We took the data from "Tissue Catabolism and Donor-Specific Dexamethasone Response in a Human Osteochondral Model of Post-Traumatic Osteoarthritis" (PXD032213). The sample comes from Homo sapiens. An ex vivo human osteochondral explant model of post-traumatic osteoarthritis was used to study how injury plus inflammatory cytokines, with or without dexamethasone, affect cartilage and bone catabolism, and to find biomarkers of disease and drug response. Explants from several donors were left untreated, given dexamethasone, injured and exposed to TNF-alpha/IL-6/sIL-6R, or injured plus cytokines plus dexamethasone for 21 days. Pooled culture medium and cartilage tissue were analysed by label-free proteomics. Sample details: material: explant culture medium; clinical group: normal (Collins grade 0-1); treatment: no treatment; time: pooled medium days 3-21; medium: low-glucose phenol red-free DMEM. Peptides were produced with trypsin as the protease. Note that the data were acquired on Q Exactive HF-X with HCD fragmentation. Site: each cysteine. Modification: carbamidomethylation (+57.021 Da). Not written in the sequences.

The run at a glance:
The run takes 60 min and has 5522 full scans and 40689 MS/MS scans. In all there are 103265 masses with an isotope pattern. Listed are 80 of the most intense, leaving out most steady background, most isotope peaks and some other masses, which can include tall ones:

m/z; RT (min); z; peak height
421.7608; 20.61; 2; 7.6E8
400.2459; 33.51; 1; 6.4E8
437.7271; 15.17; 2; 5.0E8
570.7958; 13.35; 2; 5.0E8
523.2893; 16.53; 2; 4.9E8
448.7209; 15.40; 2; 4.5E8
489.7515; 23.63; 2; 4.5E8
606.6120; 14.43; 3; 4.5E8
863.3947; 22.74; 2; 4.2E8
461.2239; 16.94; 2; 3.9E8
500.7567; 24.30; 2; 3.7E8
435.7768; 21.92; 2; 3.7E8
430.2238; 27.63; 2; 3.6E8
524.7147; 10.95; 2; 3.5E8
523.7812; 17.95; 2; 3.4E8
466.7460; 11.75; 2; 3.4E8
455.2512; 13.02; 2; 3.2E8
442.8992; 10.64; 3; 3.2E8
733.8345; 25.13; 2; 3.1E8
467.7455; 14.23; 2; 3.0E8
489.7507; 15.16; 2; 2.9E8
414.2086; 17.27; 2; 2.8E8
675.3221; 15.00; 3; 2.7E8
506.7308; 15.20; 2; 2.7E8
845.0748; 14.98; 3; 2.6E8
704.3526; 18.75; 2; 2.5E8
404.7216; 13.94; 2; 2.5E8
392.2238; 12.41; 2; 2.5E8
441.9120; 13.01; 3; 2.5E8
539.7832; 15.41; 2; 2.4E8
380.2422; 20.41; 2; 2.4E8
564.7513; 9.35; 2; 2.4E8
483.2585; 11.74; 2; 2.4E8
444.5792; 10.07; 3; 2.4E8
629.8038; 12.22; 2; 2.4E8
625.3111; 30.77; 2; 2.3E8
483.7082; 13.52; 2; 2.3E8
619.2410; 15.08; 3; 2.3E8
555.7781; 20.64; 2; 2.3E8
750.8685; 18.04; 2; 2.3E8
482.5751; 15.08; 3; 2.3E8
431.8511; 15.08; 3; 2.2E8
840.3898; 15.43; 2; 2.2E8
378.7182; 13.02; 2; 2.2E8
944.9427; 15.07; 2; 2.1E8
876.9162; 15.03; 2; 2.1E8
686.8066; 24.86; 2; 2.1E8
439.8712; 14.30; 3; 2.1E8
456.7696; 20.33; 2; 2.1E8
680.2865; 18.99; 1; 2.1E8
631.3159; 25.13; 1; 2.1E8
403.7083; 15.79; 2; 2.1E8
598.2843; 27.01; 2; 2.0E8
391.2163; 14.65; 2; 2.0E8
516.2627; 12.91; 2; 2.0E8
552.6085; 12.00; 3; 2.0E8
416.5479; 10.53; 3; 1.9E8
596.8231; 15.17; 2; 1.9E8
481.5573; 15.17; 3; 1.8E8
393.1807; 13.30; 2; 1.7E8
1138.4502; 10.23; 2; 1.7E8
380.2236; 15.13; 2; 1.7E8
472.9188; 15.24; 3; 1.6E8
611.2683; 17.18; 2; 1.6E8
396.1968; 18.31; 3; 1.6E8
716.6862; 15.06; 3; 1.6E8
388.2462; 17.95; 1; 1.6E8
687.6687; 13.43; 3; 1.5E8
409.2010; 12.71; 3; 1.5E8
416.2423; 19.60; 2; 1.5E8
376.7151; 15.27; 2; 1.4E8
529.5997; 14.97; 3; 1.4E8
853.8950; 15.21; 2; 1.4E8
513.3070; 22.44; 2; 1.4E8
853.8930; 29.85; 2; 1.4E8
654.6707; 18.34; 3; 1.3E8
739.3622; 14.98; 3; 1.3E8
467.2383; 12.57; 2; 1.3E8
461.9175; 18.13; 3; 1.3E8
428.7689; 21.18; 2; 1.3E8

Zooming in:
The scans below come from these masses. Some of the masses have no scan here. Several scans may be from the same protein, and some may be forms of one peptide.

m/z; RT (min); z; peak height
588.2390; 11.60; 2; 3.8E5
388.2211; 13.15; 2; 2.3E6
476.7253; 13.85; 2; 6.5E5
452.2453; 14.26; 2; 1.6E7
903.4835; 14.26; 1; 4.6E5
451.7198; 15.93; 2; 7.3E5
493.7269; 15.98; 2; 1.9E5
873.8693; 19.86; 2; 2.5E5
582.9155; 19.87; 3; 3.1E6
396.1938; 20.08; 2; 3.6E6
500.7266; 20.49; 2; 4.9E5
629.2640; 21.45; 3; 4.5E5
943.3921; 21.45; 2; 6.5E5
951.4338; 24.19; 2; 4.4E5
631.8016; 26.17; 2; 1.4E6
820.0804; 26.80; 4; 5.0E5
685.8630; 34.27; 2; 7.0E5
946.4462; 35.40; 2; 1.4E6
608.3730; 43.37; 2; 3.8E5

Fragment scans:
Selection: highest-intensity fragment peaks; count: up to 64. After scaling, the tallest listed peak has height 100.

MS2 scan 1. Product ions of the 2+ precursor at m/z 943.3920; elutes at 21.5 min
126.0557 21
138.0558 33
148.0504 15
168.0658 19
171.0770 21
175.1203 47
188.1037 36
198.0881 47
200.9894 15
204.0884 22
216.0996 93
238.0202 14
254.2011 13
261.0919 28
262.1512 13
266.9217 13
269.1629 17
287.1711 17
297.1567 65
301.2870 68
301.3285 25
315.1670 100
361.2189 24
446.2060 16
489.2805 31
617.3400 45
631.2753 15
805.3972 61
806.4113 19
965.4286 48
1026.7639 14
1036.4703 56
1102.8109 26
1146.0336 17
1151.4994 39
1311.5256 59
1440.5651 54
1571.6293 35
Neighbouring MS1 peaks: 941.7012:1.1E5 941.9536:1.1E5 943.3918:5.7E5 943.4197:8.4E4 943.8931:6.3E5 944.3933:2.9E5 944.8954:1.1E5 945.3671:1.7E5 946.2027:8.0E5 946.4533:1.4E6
Fragment annotation: 175.12 = y1, 361.22 = y3, 489.28 = y4, 617.34 = y5, 805.40 = y7, 965.43 = y8, 1036.47 = y9, 1151.50 = y10, 1311.53 = y11, 1440.57 = y12, 1571.63 = y13, 216.10 = b2, 315.17 = b3, 446.21 = b4, 198.09 = b2-H2O, 297.16 = b3-H2O, 188.10 = a2, 287.17 = a3, 261.09 = int ME
Peptide: NTVMECDACGMQQSVR
Posterior probability: 99%
Lower-ranked matches: -

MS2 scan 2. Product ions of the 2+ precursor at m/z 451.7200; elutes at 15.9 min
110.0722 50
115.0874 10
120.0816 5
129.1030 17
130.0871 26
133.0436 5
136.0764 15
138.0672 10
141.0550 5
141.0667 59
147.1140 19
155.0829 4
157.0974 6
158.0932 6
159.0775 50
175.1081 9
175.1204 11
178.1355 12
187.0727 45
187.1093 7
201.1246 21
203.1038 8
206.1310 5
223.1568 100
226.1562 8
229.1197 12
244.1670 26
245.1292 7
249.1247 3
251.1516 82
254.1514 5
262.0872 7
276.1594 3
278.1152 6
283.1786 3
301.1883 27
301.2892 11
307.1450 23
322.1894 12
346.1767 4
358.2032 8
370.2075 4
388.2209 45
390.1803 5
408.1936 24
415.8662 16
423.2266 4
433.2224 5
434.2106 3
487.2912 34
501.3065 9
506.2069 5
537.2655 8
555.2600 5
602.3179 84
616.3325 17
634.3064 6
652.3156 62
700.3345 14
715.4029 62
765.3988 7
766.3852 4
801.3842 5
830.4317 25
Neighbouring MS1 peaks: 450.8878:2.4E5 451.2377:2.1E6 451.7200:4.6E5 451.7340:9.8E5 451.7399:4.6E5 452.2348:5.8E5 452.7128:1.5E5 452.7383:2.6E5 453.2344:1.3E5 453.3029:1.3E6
Fragment annotation: 147.11 = y1, 276.16 = y2, 423.23 = y3, 537.27 = y4, 700.33 = y5, 801.38 = y6, 203.10 = b2, 129.10 = y1-H2O, 130.09 = y1-NH3, 175.11 = a2, 120.08 = imm. F, 136.08 = imm. Y
Peptide: TTYNFEK
Posterior probability: 90%
Lower-ranked matches: -

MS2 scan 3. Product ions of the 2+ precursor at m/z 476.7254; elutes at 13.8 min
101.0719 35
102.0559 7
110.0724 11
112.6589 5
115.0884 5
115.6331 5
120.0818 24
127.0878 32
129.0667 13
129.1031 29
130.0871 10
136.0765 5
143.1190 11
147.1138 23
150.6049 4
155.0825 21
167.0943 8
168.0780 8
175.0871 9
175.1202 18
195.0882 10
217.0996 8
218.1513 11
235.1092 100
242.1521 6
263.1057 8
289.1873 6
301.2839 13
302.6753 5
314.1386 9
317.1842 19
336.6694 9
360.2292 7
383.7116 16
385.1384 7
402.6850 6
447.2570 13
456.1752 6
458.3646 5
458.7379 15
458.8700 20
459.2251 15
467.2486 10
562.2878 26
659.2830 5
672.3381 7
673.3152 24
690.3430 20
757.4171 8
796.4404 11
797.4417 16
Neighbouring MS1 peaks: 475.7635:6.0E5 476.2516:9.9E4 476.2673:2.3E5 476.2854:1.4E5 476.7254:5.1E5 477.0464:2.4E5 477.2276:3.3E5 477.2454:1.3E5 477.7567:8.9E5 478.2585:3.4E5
Fragment annotation: 147.11 = y1, 218.15 = y2, 289.19 = y3, 360.23 = y4, 447.26 = y5, 562.29 = y6, 690.34 = y7, 263.11 = b2, 129.10 = y1-H2O, 130.09 = y1-NH3, 672.34 = y7-H2O, 673.32 = y7-NH3, 336.67 = y7-H2O++, 235.11 = a2, 101.07 = imm. Q, 120.08 = imm. F
Peptide: DFQDSAAAK
Posterior probability: 99%
Lower-ranked matches: -

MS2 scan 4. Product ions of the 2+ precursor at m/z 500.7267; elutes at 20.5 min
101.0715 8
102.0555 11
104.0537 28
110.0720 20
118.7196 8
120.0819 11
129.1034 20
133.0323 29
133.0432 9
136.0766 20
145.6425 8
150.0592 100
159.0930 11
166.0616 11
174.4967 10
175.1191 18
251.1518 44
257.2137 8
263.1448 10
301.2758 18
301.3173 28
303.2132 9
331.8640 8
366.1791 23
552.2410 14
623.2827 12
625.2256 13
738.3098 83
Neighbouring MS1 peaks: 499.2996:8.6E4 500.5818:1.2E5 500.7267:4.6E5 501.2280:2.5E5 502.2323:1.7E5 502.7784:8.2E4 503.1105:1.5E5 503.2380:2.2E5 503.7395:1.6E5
Fragment annotation: 150.06 = y1, 263.14 = y2, 251.15 = b2, 366.18 = b3, 552.24 = b5, 623.28 = b6, 738.31 = b7, 102.06 = imm. E, 104.05 = imm. M, 110.07 = imm. H
Peptide: IHDGEADIM
Posterior probability: 99%
Lower-ranked matches: -

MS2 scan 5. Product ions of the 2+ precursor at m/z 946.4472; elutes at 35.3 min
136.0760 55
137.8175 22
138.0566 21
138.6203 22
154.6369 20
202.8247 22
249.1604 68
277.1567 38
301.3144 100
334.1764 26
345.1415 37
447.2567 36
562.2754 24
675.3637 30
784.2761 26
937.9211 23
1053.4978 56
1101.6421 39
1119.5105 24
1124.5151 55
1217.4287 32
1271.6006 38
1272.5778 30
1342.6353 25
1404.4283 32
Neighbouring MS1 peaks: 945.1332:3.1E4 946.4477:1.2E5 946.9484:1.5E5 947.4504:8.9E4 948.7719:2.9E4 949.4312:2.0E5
Fragment annotation: 447.26 = y5, 562.28 = y6, 1053.50 = y10, 1124.52 = y11, 1271.60 = y12, 1342.64 = y13, 277.16 = b2, 334.18 = b3, 249.16 = a2, 937.92 = precursor-NH3++, 345.14 = int GSEA, 136.08 = imm. Y
Peptide: LYGSEAFATDFQDSAAAK
Posterior probability: 90%
Lower-ranked matches: -

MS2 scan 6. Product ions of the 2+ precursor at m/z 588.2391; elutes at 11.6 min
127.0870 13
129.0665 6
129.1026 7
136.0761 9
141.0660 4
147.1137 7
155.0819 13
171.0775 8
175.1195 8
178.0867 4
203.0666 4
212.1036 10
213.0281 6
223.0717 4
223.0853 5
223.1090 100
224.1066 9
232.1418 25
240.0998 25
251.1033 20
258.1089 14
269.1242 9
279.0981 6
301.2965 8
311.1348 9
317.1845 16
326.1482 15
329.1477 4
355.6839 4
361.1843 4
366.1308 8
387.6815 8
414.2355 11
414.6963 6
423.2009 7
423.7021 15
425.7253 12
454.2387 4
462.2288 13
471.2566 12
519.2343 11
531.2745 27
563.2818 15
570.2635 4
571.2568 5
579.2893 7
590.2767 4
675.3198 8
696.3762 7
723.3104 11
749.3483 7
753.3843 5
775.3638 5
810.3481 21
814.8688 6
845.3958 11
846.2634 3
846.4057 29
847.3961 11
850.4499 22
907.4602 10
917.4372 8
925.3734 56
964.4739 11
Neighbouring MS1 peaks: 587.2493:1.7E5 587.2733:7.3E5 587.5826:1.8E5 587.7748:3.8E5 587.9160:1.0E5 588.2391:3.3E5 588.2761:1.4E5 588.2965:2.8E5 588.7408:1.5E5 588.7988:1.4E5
Fragment annotation: 175.12 = y1, 232.14 = y2, 361.18 = y3, 462.23 = y4, 563.28 = y5, 723.31 = y6, 810.35 = y7, 925.37 = y8, 251.10 = b2, 366.13 = b3, 223.11 = a2, 136.08 = imm. Y
Peptide: SYDSCTTEGR
Posterior probability: 99%
Lower-ranked matches: -

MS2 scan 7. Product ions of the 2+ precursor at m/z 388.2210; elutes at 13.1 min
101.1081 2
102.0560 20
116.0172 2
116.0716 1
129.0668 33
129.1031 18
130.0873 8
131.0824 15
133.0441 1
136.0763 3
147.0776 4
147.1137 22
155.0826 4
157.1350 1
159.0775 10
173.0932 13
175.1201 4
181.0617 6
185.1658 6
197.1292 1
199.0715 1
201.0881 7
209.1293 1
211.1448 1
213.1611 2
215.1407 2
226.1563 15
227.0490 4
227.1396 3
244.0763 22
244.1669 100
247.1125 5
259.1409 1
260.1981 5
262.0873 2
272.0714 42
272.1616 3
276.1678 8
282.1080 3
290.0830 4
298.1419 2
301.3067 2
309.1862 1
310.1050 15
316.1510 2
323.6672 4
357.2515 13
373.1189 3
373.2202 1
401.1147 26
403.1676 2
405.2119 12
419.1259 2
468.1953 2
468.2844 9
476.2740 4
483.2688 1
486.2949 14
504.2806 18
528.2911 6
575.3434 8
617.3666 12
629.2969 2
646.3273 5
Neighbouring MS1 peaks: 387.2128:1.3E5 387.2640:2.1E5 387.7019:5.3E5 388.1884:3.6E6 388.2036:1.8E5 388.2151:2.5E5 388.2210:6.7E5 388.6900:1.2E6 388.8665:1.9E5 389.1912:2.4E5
Fragment annotation: 175.12 = y1, 276.17 = y2, 405.21 = y3, 504.28 = y4, 617.37 = y5, 309.19 = y5++, 159.08 = b2, 272.16 = b3, 259.14 = y2-NH3, 131.08 = a2, 244.17 = a3, 102.06 = imm. E
Peptide: SALVETR
Posterior probability: 95%
Lower-ranked matches: -

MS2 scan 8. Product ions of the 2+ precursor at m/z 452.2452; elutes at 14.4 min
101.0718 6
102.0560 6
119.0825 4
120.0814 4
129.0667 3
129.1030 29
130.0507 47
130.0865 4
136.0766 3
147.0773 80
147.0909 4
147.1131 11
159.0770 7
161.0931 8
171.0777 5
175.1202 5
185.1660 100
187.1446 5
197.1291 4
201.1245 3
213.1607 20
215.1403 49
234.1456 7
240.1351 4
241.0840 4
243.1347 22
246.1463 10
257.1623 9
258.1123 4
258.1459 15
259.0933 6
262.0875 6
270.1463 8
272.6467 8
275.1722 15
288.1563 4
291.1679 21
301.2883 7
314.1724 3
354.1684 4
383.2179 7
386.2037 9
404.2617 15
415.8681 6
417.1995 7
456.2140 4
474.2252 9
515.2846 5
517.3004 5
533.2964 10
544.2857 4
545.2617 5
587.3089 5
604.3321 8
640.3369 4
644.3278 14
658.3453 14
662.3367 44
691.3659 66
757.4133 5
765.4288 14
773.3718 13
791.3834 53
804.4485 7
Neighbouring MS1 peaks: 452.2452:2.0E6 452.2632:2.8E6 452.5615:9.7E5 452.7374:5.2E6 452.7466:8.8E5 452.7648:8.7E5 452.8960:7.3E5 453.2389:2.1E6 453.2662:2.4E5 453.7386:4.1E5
Fragment annotation: 147.08 = y1, 246.15 = y2, 474.23 = b4, 587.31 = b5, 658.35 = b6, 757.41 = b7, 129.07 = y1-H2O, 130.05 = y1-NH3, 456.21 = b4-H2O, 640.34 = b6-H2O, 101.07 = imm. Q, 102.06 = imm. E
Peptide: TDKELAVQ
Posterior probability: 95%
Lower-ranked matches: -

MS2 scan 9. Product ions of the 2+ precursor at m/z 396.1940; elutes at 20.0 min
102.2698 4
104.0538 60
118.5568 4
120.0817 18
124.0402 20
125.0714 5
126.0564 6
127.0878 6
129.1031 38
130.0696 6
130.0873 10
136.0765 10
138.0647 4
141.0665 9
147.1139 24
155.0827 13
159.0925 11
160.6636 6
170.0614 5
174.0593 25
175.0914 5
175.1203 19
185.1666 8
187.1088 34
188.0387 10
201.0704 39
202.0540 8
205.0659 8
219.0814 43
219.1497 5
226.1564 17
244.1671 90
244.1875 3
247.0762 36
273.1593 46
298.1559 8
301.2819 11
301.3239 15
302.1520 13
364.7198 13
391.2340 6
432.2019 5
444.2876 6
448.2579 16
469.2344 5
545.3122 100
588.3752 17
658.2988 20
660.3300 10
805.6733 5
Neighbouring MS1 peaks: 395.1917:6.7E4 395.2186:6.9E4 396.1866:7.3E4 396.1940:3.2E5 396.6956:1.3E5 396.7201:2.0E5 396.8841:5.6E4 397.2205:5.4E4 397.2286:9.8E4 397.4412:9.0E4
Fragment annotation: 147.11 = y1, 244.17 = y2, 391.23 = y3, 448.26 = y4, 545.31 = y5, 273.16 = y5++, 247.08 = b2, 129.10 = y1-H2O, 130.09 = y1-NH3, 226.16 = y2-H2O, 219.08 = a2, 127.09 = int PG-CO, 155.08 = int PG, 302.15 = int PGF, 104.05 = imm. M, 120.08 = imm. F
Peptide: MDPGFPK
Posterior probability: 99%
Lower-ranked matches: -

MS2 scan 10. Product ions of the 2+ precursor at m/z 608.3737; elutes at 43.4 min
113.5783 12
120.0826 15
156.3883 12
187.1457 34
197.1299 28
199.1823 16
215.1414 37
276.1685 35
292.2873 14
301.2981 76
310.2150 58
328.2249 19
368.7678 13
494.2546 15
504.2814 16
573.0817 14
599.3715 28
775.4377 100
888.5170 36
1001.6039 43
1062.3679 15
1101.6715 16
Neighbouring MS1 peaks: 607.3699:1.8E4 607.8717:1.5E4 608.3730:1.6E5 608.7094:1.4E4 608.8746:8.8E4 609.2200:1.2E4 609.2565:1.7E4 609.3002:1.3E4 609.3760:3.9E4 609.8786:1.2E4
Against scan 7, the neutral mass is about 440.31 Da heavier. Recurring here: that scan's y2 and y4. Moved by the same mass: scan 7's b2 to 599.37 (b6 here).
Fragment annotation: 276.17 = y2, 504.28 = y4, 775.44 = y7, 888.52 = y8, 1001.60 = y9, 215.14 = b2, 328.22 = b3, 599.37 = b6, 197.13 = b2-H2O, 310.22 = b3-H2O, 187.15 = a2
Peptide: ITLLSALVETR
Posterior probability: 99%
Lower-ranked matches: -

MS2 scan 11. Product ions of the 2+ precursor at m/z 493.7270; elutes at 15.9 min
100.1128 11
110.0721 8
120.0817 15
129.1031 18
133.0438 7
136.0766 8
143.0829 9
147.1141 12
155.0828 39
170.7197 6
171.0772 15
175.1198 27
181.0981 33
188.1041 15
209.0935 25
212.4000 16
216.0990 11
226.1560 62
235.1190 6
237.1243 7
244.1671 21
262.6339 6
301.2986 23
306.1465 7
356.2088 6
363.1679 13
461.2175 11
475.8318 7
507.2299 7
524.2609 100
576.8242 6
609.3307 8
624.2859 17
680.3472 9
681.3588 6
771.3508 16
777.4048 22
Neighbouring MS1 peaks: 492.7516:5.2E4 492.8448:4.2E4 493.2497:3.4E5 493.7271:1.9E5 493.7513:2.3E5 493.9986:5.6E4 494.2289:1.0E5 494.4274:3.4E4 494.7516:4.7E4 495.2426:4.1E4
Fragment annotation: 147.11 = y1, 244.17 = y2, 461.22 = y4, 624.29 = y5, 771.35 = y6, 216.10 = b2, 363.17 = b3, 129.10 = y1-H2O, 226.16 = y2-H2O, 188.10 = a2, 120.08 = imm. F, 133.04 = imm. C(cam), 136.08 = imm. Y
Peptide: NTFYGCPK
Posterior probability: 99%
Lower-ranked matches: -

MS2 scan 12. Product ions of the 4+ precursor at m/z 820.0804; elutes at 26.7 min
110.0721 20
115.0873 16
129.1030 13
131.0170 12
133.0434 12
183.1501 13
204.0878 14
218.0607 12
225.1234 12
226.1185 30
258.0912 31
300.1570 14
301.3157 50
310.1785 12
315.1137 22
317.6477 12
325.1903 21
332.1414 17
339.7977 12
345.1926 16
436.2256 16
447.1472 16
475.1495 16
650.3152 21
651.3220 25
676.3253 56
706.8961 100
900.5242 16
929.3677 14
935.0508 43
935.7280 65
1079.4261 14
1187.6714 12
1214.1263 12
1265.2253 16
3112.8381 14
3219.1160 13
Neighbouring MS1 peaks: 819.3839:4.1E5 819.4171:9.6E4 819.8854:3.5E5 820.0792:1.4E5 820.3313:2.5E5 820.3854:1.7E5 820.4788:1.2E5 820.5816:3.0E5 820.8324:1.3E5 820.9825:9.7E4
Fragment annotation: 676.33 = y5, 1079.43 = y18++, 935.05 = y25+++, 218.06 = b2, 315.11 = b3, 475.15 = b4, 133.04 = a1, 447.15 = a4, 226.12 = int PAG, 110.07 = imm. H
Peptide: CGPCPAGFTGN(deam)GSHCTDVNECNAHPCFPR
Posterior probability: 55%
Lower-ranked matches: another sequence or form 45%

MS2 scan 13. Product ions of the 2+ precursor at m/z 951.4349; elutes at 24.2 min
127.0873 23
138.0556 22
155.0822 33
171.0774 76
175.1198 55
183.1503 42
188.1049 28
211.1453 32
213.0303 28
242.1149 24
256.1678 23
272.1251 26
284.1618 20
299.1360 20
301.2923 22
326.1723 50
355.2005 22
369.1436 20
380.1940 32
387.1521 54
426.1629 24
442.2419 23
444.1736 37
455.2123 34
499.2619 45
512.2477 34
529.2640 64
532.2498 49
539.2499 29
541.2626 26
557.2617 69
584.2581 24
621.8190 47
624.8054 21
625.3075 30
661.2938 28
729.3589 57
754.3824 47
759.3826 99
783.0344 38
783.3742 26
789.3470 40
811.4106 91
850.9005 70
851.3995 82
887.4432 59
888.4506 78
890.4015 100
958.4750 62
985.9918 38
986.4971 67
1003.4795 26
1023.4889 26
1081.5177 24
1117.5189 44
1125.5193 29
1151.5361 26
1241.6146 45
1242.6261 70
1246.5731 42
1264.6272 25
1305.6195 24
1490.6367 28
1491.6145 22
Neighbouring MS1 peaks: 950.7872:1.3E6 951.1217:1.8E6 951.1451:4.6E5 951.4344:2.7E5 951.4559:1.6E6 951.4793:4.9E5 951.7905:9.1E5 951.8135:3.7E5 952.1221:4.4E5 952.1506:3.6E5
Fragment annotation: 175.12 = y1, 532.25 = y4, 661.29 = y5, 789.35 = y6, 890.40 = y7, 1003.48 = y8, 1117.52 = y9, 1246.57 = y10, 1490.64 = y12, 850.90 = y14++, 299.14 = b3, 851.40 = y14++ isotope
Peptide: NSPLDEENLTQENQDR
Posterior probability: 99%
Lower-ranked matches: -

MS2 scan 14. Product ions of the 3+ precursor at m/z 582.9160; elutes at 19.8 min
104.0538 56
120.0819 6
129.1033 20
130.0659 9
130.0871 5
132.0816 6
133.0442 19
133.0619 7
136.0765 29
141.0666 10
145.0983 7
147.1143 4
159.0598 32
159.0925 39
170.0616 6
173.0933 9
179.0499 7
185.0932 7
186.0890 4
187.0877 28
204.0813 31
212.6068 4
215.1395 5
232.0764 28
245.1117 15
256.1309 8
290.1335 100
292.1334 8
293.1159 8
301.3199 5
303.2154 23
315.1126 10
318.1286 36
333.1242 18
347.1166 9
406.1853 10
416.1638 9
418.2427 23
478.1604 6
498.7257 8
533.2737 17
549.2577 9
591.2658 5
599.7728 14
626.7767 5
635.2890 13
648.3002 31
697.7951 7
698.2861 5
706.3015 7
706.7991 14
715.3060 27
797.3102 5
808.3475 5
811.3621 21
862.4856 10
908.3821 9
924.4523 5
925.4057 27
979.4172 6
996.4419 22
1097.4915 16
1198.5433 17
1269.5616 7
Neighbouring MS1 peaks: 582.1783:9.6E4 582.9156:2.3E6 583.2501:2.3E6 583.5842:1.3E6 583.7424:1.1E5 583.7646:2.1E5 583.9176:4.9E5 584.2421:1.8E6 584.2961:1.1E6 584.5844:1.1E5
Fragment annotation: 147.11 = y1, 303.22 = y2, 418.24 = y3, 533.27 = y4, 648.30 = y5, 811.36 = y6, 406.19 = y6++, 925.41 = y7, 996.44 = y8, 498.73 = y8++, 1097.49 = y9, 1198.54 = y10, 599.77 = y10++, 635.29 = y11++, 715.31 = y12++, 808.35 = y13++, 318.13 = b2, 478.16 = b3, 129.10 = y1-H2O, 130.09 = y1-NH3, 908.38 = y7-NH3, 979.42 = y8-NH3, 591.27 = y10-NH3++, 626.78 = y11-NH3++, 706.30 = y12-H2O++, 706.80 = y12-NH3++, 290.13 = a2, 145.10 = int AT-CO, 173.09 = int AT, 186.09 = int AN, 204.08 = int CA-CO, 232.08 = int CA, 315.11 = int CAT-H2O, 333.12 = int CAT, 347.12 = int WC, 104.05 = imm. M, 133.04 = imm. C(cam), 136.08 = imm. Y, 159.09 = imm. W
Peptide: MWCATTANYDDDRK
Posterior probability: 99%
Lower-ranked matches: -

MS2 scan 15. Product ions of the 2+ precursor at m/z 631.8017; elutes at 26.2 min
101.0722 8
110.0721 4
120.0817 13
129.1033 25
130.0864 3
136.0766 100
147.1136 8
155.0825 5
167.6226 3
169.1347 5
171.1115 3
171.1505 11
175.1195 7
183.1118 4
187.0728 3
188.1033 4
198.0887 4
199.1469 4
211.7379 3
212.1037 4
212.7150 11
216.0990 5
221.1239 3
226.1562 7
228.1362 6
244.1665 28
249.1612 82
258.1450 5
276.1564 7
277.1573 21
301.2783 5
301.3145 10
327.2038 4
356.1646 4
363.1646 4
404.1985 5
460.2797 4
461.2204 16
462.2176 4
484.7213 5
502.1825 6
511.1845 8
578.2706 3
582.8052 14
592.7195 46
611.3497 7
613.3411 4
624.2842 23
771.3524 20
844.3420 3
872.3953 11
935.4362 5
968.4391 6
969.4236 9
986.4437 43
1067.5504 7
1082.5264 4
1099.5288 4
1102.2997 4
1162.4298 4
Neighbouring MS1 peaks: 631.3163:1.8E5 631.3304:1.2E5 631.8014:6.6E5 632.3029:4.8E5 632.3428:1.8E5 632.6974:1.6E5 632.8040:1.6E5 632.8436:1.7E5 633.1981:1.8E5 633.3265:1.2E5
Relative to scan 11, the neutral mass is about 276.15 Da heavier. The peaks in common include scan 11's y1, y2, y4, y5 and y6.
Fragment annotation: 147.11 = y1, 244.17 = y2, 404.20 = y3, 461.22 = y4, 624.28 = y5, 771.35 = y6, 872.40 = y7, 986.44 = y8, 1099.53 = y9, 277.16 = b2, 129.10 = y1-H2O, 130.09 = y1-NH3, 226.16 = y2-H2O, 968.44 = y8-H2O, 969.42 = y8-NH3, 484.72 = y8-H2O++, 249.16 = a2, 188.10 = int NT-CO, 198.09 = int NT-H2O, 216.10 = int NT, 228.14 = int LN, 120.08 = imm. F, 136.08 = imm. Y
Peptide: YLNTFYGCPK
Posterior probability: 99%
Lower-ranked matches: -

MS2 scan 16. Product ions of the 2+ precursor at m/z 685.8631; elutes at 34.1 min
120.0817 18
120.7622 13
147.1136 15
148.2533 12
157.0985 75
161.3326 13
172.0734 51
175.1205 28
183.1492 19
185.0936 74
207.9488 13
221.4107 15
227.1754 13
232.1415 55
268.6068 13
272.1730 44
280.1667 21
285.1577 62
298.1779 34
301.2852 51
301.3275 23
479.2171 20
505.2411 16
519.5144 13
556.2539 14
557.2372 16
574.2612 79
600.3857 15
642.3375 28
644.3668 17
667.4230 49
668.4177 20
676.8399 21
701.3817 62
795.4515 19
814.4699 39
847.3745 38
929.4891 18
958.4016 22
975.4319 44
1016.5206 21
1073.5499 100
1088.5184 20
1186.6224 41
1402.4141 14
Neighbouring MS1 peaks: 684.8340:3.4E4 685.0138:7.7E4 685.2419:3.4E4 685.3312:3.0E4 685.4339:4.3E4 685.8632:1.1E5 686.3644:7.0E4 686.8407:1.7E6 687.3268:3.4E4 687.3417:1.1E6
Fragment annotation: 175.12 = y1, 644.37 = y5, 701.38 = y6, 814.47 = y7, 929.49 = y8, 1016.52 = y9, 1073.55 = y10, 1186.62 = y11, 642.34 = y12++, 185.09 = b2, 298.18 = b3, 280.17 = b3-H2O, 157.10 = a2
Peptide: SPLGSDLGPQMLR
Posterior probability: 99%
Lower-ranked matches: -

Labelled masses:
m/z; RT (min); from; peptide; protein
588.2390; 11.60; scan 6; SYDSCTTEGR; MMP2
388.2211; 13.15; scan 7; SALVETR; SERPINA3
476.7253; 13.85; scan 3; DFQDSAAAK; SERPINA3
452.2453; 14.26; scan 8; TDKELAVQ; MMP2
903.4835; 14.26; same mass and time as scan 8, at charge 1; TDKELAVQ; MMP2
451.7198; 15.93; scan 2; TTYNFEK; MMP2
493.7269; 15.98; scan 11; NTFYGCPK; MMP2
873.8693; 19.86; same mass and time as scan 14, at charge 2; MWCATTANYDDDRK; MMP2
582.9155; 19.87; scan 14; MWCATTANYDDDRK; MMP2
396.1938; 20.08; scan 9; MDPGFPK; MMP2
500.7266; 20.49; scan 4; IHDGEADIM; MMP2
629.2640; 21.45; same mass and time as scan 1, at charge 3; NTVMECDACGMQQSVR; COMP
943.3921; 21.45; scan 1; NTVMECDACGMQQSVR; COMP
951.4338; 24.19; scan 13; NSPLDEENLTQENQDR; SERPINA3
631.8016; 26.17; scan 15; YLNTFYGCPK; MMP2
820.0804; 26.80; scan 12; CGPCPAGFTGN(deam)GSHCTDVNECNAHPCFPR (uncertain); COMP, if the peptide is right
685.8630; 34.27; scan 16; SPLGSDLGPQMLR; COMP
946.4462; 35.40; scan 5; LYGSEAFATDFQDSAAAK; SERPINA3
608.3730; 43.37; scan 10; ITLLSALVETR; SERPINA3

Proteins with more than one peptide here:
- Scans 1 and 16: 2 peptides of Cartilage oligomeric matrix protein (COMP, P49747). These scans cover residues 24-36 and 64-79 of its 757 residues. Scan 12 may belong here too.
- Scans 2, 4, 6, 8, 9, 11, 14 and 15: 8 peptides of 72 kDa type IV collagenase (MMP2, P08253). These scans cover residues 45-62, 162-170, 261-267, 301-310, 373-386 and 598-604 of its 660 residues.
- Scans 3, 5, 7, 10 and 13: 5 peptides of Alpha-1-antichymotrypsin (SERPINA3, P01011). These scans cover residues 26-41, 160-177 and 380-390 of its 423 residues.